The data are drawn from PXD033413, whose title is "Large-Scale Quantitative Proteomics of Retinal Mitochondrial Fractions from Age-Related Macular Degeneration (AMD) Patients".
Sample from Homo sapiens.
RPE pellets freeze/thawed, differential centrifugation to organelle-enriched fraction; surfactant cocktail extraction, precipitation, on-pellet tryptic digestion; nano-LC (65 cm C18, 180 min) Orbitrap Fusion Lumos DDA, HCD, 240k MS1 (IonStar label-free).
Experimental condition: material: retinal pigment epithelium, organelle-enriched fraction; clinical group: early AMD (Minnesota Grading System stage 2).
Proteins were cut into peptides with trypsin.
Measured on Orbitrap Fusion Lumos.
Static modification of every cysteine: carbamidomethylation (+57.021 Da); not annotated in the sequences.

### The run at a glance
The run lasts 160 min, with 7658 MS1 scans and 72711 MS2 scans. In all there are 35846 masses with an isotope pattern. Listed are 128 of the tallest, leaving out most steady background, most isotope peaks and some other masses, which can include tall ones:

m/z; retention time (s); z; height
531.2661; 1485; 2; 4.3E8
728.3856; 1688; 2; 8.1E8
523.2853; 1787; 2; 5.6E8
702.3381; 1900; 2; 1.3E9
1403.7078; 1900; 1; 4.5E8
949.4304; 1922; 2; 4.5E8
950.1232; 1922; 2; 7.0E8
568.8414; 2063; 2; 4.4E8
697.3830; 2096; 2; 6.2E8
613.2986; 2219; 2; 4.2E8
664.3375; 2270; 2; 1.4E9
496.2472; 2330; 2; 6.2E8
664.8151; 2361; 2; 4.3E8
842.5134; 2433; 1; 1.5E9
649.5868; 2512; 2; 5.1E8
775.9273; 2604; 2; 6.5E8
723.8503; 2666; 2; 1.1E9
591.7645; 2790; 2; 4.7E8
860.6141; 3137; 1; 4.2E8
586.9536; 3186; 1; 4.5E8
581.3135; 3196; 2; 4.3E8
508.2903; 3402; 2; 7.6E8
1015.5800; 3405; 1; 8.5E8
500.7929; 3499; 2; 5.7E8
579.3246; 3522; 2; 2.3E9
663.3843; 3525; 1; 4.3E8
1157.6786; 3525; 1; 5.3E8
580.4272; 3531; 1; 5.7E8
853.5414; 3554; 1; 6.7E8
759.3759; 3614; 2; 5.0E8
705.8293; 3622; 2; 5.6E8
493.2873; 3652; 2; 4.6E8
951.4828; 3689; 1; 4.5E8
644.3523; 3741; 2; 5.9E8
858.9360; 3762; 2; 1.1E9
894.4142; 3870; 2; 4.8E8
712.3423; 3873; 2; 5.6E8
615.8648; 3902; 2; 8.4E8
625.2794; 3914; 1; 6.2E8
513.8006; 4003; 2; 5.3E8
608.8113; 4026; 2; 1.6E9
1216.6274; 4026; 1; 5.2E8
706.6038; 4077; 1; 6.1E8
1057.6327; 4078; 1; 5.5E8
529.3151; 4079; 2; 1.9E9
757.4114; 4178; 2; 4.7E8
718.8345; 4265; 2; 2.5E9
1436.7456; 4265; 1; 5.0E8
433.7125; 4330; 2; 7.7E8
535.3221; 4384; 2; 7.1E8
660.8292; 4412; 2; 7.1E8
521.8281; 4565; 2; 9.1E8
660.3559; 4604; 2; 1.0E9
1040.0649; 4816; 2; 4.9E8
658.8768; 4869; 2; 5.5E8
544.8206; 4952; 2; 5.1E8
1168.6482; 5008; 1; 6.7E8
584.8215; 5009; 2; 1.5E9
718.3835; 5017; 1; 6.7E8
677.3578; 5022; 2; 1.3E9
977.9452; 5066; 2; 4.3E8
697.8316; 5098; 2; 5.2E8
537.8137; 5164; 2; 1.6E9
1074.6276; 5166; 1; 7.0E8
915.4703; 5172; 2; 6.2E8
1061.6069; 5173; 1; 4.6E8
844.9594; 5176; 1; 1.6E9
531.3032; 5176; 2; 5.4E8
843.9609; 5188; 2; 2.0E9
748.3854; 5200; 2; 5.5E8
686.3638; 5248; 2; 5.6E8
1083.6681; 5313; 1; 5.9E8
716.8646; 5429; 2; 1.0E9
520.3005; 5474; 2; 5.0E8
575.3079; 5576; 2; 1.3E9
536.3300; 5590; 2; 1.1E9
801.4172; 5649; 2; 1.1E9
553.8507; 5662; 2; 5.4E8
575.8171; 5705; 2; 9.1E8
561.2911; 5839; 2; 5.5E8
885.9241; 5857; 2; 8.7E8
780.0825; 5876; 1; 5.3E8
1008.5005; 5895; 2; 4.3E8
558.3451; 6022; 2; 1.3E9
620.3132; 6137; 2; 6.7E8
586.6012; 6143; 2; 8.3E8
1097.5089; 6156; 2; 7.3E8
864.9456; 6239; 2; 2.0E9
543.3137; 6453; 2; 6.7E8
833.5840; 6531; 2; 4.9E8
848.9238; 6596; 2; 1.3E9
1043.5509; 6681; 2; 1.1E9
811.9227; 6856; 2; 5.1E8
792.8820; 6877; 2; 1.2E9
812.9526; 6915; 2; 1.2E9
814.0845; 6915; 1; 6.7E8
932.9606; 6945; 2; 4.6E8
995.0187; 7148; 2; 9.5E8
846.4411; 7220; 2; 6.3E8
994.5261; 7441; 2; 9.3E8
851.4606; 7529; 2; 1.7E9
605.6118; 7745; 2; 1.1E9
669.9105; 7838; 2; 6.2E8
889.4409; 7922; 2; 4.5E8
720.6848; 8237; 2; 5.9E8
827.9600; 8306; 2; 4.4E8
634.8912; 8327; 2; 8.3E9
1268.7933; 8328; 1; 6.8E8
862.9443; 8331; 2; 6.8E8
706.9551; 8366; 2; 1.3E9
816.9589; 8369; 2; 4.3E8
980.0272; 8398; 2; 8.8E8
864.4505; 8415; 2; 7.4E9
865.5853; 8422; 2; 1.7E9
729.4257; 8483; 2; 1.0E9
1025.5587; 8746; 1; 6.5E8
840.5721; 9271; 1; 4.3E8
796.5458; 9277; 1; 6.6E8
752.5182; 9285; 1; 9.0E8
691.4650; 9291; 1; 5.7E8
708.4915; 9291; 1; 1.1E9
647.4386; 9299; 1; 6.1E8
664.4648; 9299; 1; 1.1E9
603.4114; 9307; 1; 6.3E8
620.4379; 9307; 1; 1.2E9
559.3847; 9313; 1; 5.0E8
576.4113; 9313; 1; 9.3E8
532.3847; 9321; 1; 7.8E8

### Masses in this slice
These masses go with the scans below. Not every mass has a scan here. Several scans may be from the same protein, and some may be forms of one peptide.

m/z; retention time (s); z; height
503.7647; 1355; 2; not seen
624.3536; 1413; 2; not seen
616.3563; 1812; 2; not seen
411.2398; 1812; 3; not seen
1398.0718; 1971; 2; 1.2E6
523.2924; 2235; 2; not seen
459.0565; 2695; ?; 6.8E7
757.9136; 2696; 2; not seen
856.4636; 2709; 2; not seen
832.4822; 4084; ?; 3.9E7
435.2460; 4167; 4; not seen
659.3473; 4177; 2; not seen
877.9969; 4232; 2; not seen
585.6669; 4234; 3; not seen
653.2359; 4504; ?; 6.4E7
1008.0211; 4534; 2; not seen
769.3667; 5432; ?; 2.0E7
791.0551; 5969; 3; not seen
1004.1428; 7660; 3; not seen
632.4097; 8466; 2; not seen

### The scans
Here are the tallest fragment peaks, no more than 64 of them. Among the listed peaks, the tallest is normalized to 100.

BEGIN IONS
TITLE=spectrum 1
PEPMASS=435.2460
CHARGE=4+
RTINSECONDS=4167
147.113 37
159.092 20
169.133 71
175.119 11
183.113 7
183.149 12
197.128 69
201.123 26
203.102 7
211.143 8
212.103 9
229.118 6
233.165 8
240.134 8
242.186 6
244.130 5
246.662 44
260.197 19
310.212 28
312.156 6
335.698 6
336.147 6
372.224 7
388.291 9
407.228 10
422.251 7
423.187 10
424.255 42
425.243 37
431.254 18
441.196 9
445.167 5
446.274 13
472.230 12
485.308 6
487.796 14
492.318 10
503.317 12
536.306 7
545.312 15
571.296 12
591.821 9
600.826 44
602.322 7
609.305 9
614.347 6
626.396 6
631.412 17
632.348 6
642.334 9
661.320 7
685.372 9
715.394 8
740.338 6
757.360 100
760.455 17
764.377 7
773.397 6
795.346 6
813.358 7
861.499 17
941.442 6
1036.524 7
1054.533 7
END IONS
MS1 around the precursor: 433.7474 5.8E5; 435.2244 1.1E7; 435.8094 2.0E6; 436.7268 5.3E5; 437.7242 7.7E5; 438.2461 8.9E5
Peptide call: PVIN(-17.03)IEDLTEKDKLK
Confidence: 50%
Other contenders: none found
Source protein: Guanine nucleotide-binding protein G(T) subunit gamma-T1 (GNGT1, P63211), if the peptide is right
Interpreted peaks:
147.113	y(1)
169.133	a(2)
197.128	b(2)
201.123	internal DL-CO
211.143	y(5)+++
229.118	internal DL
242.186	y(2)-H2O
244.130	internal KD
260.197	y(2)
310.212	b(3)
372.224	internal KDK
388.291	y(3)
407.228	b(4)
422.251	y(7)-H2O++
431.254	y(7)++
485.308	y(4)-H2O
487.796	y(8)++
503.317	y(4)
536.306	y(9)-H2O++
545.312	y(9)++
600.826	y(10)-H2O++
631.412	y(5)
760.455	y(6)
764.377	b(7)
861.499	y(7)

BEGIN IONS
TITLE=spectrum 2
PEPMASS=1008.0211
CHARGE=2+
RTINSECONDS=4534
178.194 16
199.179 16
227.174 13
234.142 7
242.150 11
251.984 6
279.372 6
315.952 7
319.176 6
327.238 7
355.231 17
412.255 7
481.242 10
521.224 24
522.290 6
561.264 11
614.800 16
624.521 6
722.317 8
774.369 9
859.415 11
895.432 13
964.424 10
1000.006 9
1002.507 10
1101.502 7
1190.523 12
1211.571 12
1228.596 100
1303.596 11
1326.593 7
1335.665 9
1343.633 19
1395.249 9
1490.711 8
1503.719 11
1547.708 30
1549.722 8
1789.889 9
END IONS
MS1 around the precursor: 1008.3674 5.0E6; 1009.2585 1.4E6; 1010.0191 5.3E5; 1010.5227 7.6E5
Peptide call: ILAGLGFDPEMQNRPTQK
Confidence: 90%
Other contenders: none found
Source protein: ATP-binding cassette sub-family F member 1 (ABCF1, Q8NE71)
Interpreted peaks:
199.179	a(2)
227.174	b(2)
242.150	internal LAG
327.238	a(4)
355.231	b(4)
614.800	y(10)++
774.369	y(13)++
859.415	y(15)++
1002.507	y(8)
1211.571	y(10)-NH3
1228.596	y(10)
1326.593	y(11)-NH3
1343.633	y(11)
1490.711	y(12)
1547.708	y(13)

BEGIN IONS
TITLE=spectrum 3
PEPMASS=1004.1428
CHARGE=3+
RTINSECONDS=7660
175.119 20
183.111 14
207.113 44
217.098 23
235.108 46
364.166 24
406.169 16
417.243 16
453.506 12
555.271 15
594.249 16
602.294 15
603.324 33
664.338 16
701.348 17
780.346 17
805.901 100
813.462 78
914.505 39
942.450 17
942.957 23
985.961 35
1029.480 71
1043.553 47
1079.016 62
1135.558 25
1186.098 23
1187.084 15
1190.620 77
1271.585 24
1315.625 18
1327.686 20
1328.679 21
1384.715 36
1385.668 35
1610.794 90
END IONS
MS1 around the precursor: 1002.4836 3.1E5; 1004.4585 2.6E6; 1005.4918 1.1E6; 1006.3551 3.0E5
Peptide call: FSFSGNTLVSSSADPEGHFETPIWIER
Confidence: 99%
Other contenders: none found
Source protein: Neutral alpha-glucosidase AB (GANAB, Q14697)
Interpreted peaks:
175.119	y(1)
207.113	a(2)
217.098	b(2)-H2O
235.108	b(2)
364.166	b(3)-H2O
406.169	internal FSGN
417.243	y(3)
603.324	y(4)
664.338	y(10)++
805.901	y(13)++
813.462	y(6)
914.505	y(7)
942.450	y(16)++
942.957	y(16)++ isotope
985.961	y(17)++
1029.480	y(18)++
1043.553	y(8)
1079.016	y(19)++
1135.558	y(20)++
1190.620	y(9)
1327.686	y(10)
1328.679	y(10) isotope
1610.794	y(13)

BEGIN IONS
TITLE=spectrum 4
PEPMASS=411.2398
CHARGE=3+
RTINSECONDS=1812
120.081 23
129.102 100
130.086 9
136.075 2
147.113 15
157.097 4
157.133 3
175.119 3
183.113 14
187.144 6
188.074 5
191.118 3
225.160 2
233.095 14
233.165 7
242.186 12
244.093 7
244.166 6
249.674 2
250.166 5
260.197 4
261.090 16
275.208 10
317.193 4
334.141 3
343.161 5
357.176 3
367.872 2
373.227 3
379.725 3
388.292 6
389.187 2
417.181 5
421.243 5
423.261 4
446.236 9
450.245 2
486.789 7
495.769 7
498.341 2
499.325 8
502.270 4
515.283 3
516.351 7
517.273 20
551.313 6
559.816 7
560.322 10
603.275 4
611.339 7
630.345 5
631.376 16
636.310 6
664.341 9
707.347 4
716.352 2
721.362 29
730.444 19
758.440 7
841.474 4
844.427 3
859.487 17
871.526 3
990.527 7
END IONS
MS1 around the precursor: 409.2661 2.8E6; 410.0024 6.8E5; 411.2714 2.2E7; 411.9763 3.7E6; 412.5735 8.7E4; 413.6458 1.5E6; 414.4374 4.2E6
Peptide call: LKMEVDQLKK
Confidence: 99%
Other contenders: none found
Source protein: Guanine nucleotide-binding protein G(T) subunit gamma-T1 (GNGT1, P63211)
Interpreted peaks:
129.102	y(1)-H2O
130.086	y(1)-NH3
147.113	y(1)
225.160	b(2)-NH3
242.186	b(2)
250.166	y(4)-NH3++
275.208	y(2)
343.161	internal VDQ
357.176	internal DQL
373.227	b(3)
388.292	y(3)
389.187	internal KME
421.243	y(7)-H2O++
495.769	y(8)++
498.341	y(4)-H2O
499.325	y(4)-NH3
502.270	b(4)
516.351	y(4)
559.816	y(9)++
560.322	y(9)++ isotope
631.376	y(5)
730.444	y(6)
841.474	y(7)-H2O
844.427	b(7)
859.487	y(7)
990.527	y(8)
Probably co-isolated: VGFAEAAR (2+, m/z 410.72): b(2) 157.097, y(1) 175.119, y(3) 317.193, y(4) 446.236, y(5) 517.273, y(6) 664.341, y(7) 721.362

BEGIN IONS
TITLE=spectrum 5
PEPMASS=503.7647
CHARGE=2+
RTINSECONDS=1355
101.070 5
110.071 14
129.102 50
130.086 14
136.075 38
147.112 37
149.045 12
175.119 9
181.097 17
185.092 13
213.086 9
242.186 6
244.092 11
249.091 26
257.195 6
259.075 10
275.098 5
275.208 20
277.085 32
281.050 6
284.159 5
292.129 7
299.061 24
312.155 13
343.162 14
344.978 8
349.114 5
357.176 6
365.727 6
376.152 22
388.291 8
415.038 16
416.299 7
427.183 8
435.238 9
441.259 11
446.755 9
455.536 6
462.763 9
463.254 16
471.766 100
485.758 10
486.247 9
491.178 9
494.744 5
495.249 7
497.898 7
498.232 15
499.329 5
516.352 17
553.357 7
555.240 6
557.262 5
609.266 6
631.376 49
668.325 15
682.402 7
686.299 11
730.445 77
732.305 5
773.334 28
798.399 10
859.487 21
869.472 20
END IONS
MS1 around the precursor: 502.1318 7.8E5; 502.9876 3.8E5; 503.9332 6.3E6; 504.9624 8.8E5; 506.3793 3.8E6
Relative to scan 4, this peptide measures about 225.18 Da lighter. Recurring here: scan 4's y(1), y(2), y(3), y(4), y(5), y(6) and y(7). Shifted by that mass: that scan's b(4) to 277.085 (b(2) here).
Peptide call: M(+15.99)EVDQLKK
Confidence: 99%
Other contenders: none found
Source protein: Guanine nucleotide-binding protein G(T) subunit gamma-T1 (GNGT1, P63211)
Interpreted peaks:
101.070	immonium Q
129.102	y(1)-H2O
130.086	y(1)-NH3
147.112	y(1)
213.086	b(2)-CH4SO
249.091	a(2)
257.195	y(2)-H2O
259.075	b(2)-H2O
275.208	y(2)
277.085	b(2)
312.155	b(3)-CH4SO
343.162	internal VDQ
357.176	internal DQL
365.727	y(6)++
376.152	b(3)
388.291	y(3)
427.183	b(4)-CH4SO
471.766	precursor-CH4SO++
491.178	b(4)
495.249	precursor-NH3++
499.329	y(4)-NH3
516.352	y(4)
555.240	b(5)-CH4SO
631.376	y(5)
668.325	b(6)-CH4SO
730.445	y(6)
859.487	y(7)

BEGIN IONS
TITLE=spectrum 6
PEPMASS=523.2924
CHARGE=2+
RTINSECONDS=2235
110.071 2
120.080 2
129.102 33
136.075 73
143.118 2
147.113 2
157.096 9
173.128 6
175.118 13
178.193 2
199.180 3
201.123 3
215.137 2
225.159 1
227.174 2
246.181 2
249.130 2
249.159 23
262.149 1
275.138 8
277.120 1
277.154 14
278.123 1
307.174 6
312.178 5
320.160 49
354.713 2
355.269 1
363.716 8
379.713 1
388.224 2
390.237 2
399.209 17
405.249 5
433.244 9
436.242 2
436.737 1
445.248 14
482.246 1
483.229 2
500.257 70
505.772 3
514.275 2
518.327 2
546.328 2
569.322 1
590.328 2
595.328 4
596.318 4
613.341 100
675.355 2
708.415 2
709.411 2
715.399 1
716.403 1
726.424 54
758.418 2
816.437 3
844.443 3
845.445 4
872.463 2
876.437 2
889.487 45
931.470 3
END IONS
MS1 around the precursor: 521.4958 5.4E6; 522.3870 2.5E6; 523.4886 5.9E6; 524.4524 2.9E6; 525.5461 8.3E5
Peptide call: GVYLLTSHR
Confidence: 99%
Other contenders: none found
Source protein: Retinol-binding protein 3 (RBP3, P10745)
Interpreted peaks:
110.071	immonium H
129.102	a(2)
136.075	immonium Y
157.096	b(2)
175.118	y(1)
199.180	internal LL-CO
215.137	internal LT
227.174	internal LL
249.159	internal YL-CO
277.154	internal YL
307.174	y(5)++
312.178	y(2)
320.160	b(3)
354.713	y(6)-H2O++
363.716	y(6)++
390.237	internal YLL
399.209	y(3)
405.249	a(4)
433.244	b(4)
436.737	y(7)-NH3++
445.248	y(7)++
482.246	y(4)-H2O
483.229	y(4)-NH3
500.257	y(4)
546.328	b(5)
595.328	y(5)-H2O
596.318	y(5)-NH3
613.341	y(5)
708.415	y(6)-H2O
716.403	b(7)-H2O
726.424	y(6)
872.463	y(7)-NH3
889.487	y(7)

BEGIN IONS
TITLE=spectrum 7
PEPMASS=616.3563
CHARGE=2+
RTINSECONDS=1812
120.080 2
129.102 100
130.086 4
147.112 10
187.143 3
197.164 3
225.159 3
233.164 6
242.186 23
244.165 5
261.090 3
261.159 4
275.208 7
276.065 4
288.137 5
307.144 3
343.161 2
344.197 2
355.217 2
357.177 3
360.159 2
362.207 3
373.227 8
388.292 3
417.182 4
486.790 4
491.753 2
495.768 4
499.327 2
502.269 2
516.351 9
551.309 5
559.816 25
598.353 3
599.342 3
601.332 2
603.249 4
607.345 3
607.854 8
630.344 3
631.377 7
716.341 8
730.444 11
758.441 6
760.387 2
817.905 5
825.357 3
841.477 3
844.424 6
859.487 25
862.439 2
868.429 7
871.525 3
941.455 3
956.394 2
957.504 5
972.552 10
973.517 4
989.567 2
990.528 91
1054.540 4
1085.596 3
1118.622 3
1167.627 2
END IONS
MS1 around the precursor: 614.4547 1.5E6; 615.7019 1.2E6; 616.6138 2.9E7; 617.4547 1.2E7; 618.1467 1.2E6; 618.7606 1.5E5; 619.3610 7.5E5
Same neutral mass as scan 4, at another charge and at about the same time. Shared peaks include scan 4's y(3), y(4), y(5), y(6), y(7), y(8), y(8)++ and y(9)++.
Peptide call: LKMEVDQLKK
Confidence: 99%
Other contenders: none found
Source protein: Guanine nucleotide-binding protein G(T) subunit gamma-T1 (GNGT1, P63211)
Interpreted peaks:
129.102	y(1)-H2O
130.086	y(1)-NH3
147.112	y(1)
225.159	b(2)-NH3
242.186	b(2)
261.090	internal ME
275.208	y(2)
343.161	internal VDQ
355.217	b(3)-H2O
357.177	internal DQL
360.159	internal MEV
373.227	b(3)
388.292	y(3)
495.768	y(8)++
499.327	y(4)-NH3
502.269	b(4)
516.351	y(4)
559.816	y(9)++
601.332	b(5)
607.345	precursor-H2O++
631.377	y(5)
730.444	y(6)
841.477	y(7)-H2O
844.424	b(7)
859.487	y(7)
957.504	b(8)
990.528	y(8)
1085.596	b(9)
1118.622	y(9)
Probably co-isolated: LFTLKEEKPK (2+, m/z 616.86): y(2) 244.165, b(2) 261.159, b(3) 362.207, y(5) 630.344, y(6) 758.441, y(7) 871.525, b(8) 989.567

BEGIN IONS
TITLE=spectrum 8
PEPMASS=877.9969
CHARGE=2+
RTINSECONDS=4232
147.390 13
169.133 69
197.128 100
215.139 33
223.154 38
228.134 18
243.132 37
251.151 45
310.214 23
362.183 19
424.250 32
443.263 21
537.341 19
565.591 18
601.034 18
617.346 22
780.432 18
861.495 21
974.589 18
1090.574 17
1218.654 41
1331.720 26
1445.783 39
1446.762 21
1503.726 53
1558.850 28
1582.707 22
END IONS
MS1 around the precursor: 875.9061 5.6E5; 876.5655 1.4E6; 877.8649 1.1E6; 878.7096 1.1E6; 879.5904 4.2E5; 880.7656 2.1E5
Peptide call: PVINIEDLTEKDKLK
Confidence: 90%
Other contenders: none found
Source protein: Guanine nucleotide-binding protein G(T) subunit gamma-T1 (GNGT1, P63211)
Interpreted peaks:
169.133	a(2)
197.128	b(2)
215.139	internal LT
228.134	internal IN
243.132	internal IE
310.214	b(3)
424.250	b(4)
537.341	b(5)
861.495	y(7)
974.589	y(8)
1218.654	y(10)
1331.720	y(11)
1445.783	y(12)
1558.850	y(13)

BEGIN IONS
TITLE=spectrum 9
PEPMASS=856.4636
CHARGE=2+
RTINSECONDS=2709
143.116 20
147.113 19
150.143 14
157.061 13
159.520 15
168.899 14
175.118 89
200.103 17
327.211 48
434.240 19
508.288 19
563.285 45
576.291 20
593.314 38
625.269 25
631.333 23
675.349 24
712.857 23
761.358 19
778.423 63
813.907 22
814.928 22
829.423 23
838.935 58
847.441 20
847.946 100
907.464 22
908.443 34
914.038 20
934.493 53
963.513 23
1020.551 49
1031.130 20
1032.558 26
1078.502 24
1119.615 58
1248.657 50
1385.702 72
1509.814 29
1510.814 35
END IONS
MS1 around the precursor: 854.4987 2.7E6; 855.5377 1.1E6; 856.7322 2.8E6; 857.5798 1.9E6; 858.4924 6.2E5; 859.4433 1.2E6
Peptide call: GLRHEVLEGNVGYLR
Confidence: 99%
Other contenders: none found
Source protein: Retinol-binding protein 3 (RBP3, P10745)
Interpreted peaks:
143.116	a(2)
175.118	y(1)
327.211	b(3)
434.240	y(3)-NH3
508.288	y(4)
576.291	b(5)-NH3
593.314	b(5)
631.333	b(12)++
675.349	b(6)-NH3
712.857	b(13)++
778.423	y(7)
847.946	precursor-NH3++
907.464	y(8)
934.493	b(8)
1020.551	y(9)
1119.615	y(10)
1248.657	y(11)
1385.702	y(12)

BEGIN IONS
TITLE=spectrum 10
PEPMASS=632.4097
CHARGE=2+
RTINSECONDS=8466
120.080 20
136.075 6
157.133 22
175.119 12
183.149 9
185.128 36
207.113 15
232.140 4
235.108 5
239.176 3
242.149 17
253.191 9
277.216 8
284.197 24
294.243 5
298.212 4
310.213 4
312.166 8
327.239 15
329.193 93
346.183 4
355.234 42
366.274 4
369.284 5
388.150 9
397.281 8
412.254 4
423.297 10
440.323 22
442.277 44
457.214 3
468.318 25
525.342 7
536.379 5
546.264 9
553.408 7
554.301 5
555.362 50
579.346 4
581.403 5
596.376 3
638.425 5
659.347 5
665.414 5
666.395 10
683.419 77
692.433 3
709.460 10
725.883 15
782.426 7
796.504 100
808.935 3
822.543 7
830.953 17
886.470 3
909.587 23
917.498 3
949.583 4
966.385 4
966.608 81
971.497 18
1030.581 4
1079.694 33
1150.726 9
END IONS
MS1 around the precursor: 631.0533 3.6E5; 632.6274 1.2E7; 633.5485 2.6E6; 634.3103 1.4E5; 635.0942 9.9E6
Peptide call: LALGLLQLLPGR
Confidence: 99%
Other contenders: none found
Source protein: G-protein coupled receptor 143 (GPR143, P51810)
Interpreted peaks:
157.133	a(2)
175.119	y(1)
185.128	b(2)
232.140	y(2)
242.149	internal LQ
284.197	internal LGL
298.212	b(3)
312.166	y(3)-NH3
327.239	a(4)
329.193	y(3)
355.234	b(4)
397.281	internal LGLL
412.254	internal GLLQ
440.323	a(5)
442.277	y(4)
468.318	b(5)
553.408	a(6)
555.362	y(5)
581.403	b(6)
666.395	y(6)-NH3
683.419	y(6)
692.433	b(7)-NH3
709.460	b(7)
796.504	y(7)
822.543	b(8)
909.587	y(8)
949.583	y(9)-NH3
966.608	y(9)
1079.694	y(10)
1150.726	y(11)

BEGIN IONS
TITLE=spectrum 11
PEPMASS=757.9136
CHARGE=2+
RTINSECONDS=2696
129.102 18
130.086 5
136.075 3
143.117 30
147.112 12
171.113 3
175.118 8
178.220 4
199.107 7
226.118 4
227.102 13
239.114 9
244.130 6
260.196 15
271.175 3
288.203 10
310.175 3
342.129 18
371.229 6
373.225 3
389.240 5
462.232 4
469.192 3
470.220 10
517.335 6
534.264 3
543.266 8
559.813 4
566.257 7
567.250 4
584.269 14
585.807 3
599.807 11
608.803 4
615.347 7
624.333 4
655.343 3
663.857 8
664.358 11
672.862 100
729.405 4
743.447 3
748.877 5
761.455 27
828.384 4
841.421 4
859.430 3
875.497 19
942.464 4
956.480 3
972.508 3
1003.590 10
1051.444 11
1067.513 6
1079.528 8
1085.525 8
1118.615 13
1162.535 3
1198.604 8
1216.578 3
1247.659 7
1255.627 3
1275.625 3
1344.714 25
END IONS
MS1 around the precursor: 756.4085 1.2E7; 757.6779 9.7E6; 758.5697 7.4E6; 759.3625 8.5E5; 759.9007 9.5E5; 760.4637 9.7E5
Peptide call: GIPEDKNPFKELK
Confidence: 99%
Other contenders: none found
Source protein: Guanine nucleotide-binding protein G(T) subunit gamma-T1 (GNGT1, P63211)
Interpreted peaks:
129.102	y(1)-H2O
130.086	y(1)-NH3
143.117	a(2)
147.112	y(1)
171.113	b(2)
199.107	internal PE-CO
227.102	internal PE
244.130	internal DK
260.196	y(2)
342.129	internal PED
371.229	y(3)-H2O
373.225	internal PFK
389.240	y(3)
517.335	y(4)
559.813	y(9)++
584.269	internal PEDKN
615.347	internal PFKEL
624.333	y(10)++
663.857	y(11)-H2O++
664.358	y(11)-H2O++ isotope
672.862	y(11)++
729.405	y(12)++
743.447	y(6)-H2O
761.455	y(6)
875.497	y(7)
1003.590	y(8)
1118.615	y(9)
1247.659	y(10)
1255.627	b(11)
1344.714	y(11)

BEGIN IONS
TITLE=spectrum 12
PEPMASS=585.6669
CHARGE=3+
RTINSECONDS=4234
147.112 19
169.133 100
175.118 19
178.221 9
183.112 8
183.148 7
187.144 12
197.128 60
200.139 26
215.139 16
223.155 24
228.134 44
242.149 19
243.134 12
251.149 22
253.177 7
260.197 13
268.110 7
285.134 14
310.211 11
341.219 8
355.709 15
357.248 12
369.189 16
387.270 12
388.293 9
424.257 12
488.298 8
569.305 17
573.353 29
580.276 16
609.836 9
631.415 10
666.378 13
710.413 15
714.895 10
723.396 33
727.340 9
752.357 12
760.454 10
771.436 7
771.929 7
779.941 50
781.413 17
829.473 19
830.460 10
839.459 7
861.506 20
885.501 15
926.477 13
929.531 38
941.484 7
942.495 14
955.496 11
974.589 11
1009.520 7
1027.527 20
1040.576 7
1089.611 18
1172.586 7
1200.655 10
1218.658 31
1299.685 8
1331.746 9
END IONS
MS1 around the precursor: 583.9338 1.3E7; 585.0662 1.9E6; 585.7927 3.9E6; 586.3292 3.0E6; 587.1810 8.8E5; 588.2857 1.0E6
The same neutral mass as scan 8, at another charge and at about the same time. Shared peaks include scan 8's b(2), b(3), b(4), y(7), y(8), y(10) and y(11).
Peptide call: PVINIEDLTEKDKLK
Confidence: 99%
Other contenders: none found
Source protein: Guanine nucleotide-binding protein G(T) subunit gamma-T1 (GNGT1, P63211)
Interpreted peaks:
147.112	y(1)
169.133	a(2)
187.144	internal LT-CO
197.128	b(2)
200.139	internal IN-CO
215.139	internal LT
228.134	internal IN
243.134	internal IE
260.197	y(2)
310.211	b(3)
341.219	internal INI
388.293	y(3)
424.257	b(4)
609.836	y(10)++
631.415	y(5)
666.378	b(6)
714.895	y(12)-NH3++
723.396	y(12)++
760.454	y(6)
771.436	y(13)-NH3++
779.941	y(13)++
781.413	b(7)
829.473	y(14)++
861.506	y(7)
974.589	y(8)
1089.611	y(9)
1200.655	y(10)-H2O
1218.658	y(10)
1331.746	y(11)

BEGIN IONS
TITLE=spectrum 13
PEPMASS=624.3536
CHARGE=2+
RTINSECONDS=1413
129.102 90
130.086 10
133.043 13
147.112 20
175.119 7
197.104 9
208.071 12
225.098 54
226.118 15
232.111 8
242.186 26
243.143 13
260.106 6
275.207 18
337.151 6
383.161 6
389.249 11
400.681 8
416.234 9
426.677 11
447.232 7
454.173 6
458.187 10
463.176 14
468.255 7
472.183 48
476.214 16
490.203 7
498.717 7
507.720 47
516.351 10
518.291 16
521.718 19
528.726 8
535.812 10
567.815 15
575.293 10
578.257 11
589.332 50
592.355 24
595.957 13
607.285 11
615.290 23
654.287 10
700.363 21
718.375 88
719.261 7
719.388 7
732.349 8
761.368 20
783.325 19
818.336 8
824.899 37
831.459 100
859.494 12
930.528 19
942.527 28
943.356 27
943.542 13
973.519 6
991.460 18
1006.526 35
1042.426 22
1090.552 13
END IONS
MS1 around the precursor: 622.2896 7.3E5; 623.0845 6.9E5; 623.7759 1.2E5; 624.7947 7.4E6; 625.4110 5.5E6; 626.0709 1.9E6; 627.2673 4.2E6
Relative to scan 7, this peptide measures about 15.99 Da heavier. Recurring here: scan 7's b(2), y(1), y(2), y(4) and y(7). Moved by the same mass, divided by the ion's charge: that scan's b(8) to 973.519, y(8) to 1006.526, y(9)++ to 567.815.
Peptide call: LKM(+15.99)EVDQLKK
Confidence: 90%
Other contenders: none found
Source protein: Guanine nucleotide-binding protein G(T) subunit gamma-T1 (GNGT1, P63211)
Interpreted peaks:
129.102	y(1)-H2O
130.086	y(1)-NH3
147.112	y(1)
242.186	b(2)
275.207	y(2)
516.351	y(4)
535.812	y(9)-CH4SO++
567.815	y(9)++
592.355	precursor-CH4SO++
732.349	b(6)
859.494	y(7)
942.527	y(8)-CH4SO
973.519	b(8)
1006.526	y(8)

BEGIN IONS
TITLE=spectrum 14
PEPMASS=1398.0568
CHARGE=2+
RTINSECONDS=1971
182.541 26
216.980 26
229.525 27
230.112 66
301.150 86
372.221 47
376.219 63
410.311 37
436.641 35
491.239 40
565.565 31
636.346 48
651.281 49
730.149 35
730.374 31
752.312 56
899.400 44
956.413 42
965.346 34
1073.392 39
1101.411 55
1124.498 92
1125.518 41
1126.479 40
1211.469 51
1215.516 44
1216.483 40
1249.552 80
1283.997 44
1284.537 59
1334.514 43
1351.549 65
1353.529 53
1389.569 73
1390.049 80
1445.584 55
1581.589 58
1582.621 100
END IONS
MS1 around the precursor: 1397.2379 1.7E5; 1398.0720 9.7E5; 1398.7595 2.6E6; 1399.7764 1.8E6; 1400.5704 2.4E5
Peptide call: TQAVCCEDHIHCCPAGFTCDTQK
Confidence: 99%
Other contenders: none found
Source protein: Progranulin (GRN, P28799)
Interpreted peaks:
230.112	b(2)
301.150	b(3)
376.219	y(3)
491.239	y(4)
651.281	y(5)
752.312	y(6)
899.400	y(7)
956.413	y(8)
1101.411	b(9)
1124.498	y(10)
1284.537	y(11)
1334.514	b(11)-NH3
1351.549	b(11)
1389.569	precursor-NH3++

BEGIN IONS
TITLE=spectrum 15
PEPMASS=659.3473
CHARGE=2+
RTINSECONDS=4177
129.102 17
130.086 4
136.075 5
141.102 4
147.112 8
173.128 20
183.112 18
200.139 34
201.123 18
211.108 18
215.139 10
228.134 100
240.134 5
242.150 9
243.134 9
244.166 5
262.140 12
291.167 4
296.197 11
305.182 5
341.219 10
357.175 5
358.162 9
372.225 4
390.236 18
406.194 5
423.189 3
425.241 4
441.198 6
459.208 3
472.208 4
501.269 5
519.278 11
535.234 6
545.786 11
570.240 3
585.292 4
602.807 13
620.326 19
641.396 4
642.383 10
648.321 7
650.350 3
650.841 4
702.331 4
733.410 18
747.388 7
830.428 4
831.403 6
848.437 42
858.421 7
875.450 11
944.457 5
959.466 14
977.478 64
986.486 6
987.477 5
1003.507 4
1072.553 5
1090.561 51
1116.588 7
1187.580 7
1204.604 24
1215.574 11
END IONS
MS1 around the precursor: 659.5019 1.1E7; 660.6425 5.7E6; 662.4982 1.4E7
Peptide call: INIEDLTEKDK
Confidence: 99%
Other contenders: none found
Source protein: Guanine nucleotide-binding protein G(T) subunit gamma-T1 (GNGT1, P63211)
Interpreted peaks:
129.102	y(1)-H2O
130.086	y(1)-NH3
147.112	y(1)
200.139	a(2)
211.108	b(2)-NH3
215.139	internal LT
228.134	b(2)
243.134	internal IE
262.140	y(2)
341.219	b(3)
357.175	internal NIE
358.162	internal IED
372.225	y(3)-H2O
390.236	y(3)
459.208	internal EDLT
472.208	internal NIED
501.269	y(4)-H2O
519.278	y(4)
545.786	y(9)++
585.292	b(5)
602.807	y(10)++
620.326	y(5)
650.350	precursor-H2O++
650.841	precursor-NH3++
733.410	y(6)
830.428	y(7)-H2O
831.403	y(7)-NH3
848.437	y(7)
959.466	y(8)-H2O
977.478	y(8)
1072.553	y(9)-H2O
1090.561	y(9)
1187.580	y(10)-NH3
1204.604	y(10)

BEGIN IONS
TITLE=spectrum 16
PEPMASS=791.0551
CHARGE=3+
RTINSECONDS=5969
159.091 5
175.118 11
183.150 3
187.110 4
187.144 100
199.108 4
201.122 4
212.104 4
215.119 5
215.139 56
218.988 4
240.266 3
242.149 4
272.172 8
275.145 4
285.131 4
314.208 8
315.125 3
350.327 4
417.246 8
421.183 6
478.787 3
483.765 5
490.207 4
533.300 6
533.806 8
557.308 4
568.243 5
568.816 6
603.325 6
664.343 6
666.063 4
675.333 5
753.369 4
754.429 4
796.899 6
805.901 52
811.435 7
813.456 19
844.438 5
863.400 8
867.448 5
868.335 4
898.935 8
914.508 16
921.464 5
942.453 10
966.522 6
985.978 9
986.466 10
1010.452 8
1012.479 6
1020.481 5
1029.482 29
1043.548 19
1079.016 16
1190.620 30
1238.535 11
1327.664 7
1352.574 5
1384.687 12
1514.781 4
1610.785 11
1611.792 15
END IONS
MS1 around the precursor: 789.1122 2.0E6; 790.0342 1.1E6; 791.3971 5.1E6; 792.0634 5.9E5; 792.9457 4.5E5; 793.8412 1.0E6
Relative to scan 3, this peptide measures about 639.26 Da lighter. Shared peaks include that scan's y(10), y(10)++, y(13), y(13)++, y(16)++, y(17)++, y(18)++ and y(19)++.
Peptide call: TLVSSSADPEGHFETPIWIER
Confidence: 99%
Other contenders: none found
Source protein: Neutral alpha-glucosidase AB (GANAB, Q14697)
Interpreted peaks:
159.091	immonium W
175.118	y(1)
187.110	internal VS
187.144	a(2)
199.108	internal TP
215.139	b(2)
314.208	b(3)
417.246	y(3)
421.183	internal PEGH
603.325	y(4)
664.343	y(10)++
796.899	y(13)-H2O++
805.901	y(13)++
813.456	y(6)
898.935	y(15)++
914.508	y(7)
942.453	y(16)++
985.978	y(17)++
1020.481	y(18)-H2O++
1029.482	y(18)++
1043.548	y(8)
1079.016	y(19)++
1190.620	y(9)
1327.664	y(10)
1384.687	y(11)
1610.785	y(13)
1611.792	y(13) isotope

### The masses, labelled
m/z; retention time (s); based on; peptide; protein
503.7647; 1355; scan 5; M(+15.99)EVDQLKK; GNGT1
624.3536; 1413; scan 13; LKM(+15.99)EVDQLKK; GNGT1
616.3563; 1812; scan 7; LKMEVDQLKK; GNGT1
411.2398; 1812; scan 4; LKMEVDQLKK; GNGT1
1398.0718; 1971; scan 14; TQAVCCEDHIHCCPAGFTCDTQK; GRN
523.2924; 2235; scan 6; GVYLLTSHR; RBP3
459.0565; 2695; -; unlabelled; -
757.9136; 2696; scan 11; GIPEDKNPFKELK; GNGT1
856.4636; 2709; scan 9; GLRHEVLEGNVGYLR; RBP3
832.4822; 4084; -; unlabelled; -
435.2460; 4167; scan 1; PVIN(-17.03)IEDLTEKDKLK (uncertain); GNGT1, if the peptide is right
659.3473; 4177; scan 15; INIEDLTEKDK; GNGT1
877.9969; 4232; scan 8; PVINIEDLTEKDKLK; GNGT1
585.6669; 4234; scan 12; PVINIEDLTEKDKLK; GNGT1
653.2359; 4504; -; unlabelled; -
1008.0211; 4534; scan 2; ILAGLGFDPEMQNRPTQK; ABCF1
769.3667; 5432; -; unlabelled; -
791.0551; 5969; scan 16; TLVSSSADPEGHFETPIWIER; GANAB
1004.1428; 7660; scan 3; FSFSGNTLVSSSADPEGHFETPIWIER; GANAB
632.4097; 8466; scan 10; LALGLLQLLPGR; GPR143

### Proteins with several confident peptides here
- Scans 3 and 16: 2 peptides of Neutral alpha-glucosidase AB (GANAB, Q14697). These scans cover residues 865-891 of its 944 residues.
- Scans 4, 5, 7, 8, 11, 12, 13 and 15: 5 peptides of Guanine nucleotide-binding protein G(T) subunit gamma-T1 (GNGT1, P63211). These scans cover residues 2-24 and 56-68 of its 74 residues. Scan 1 may belong here too.
- Scans 6 and 9: 2 peptides of Retinol-binding protein 3 (RBP3, P10745). These scans cover residues 120-134 and 536-544 of its 1247 residues.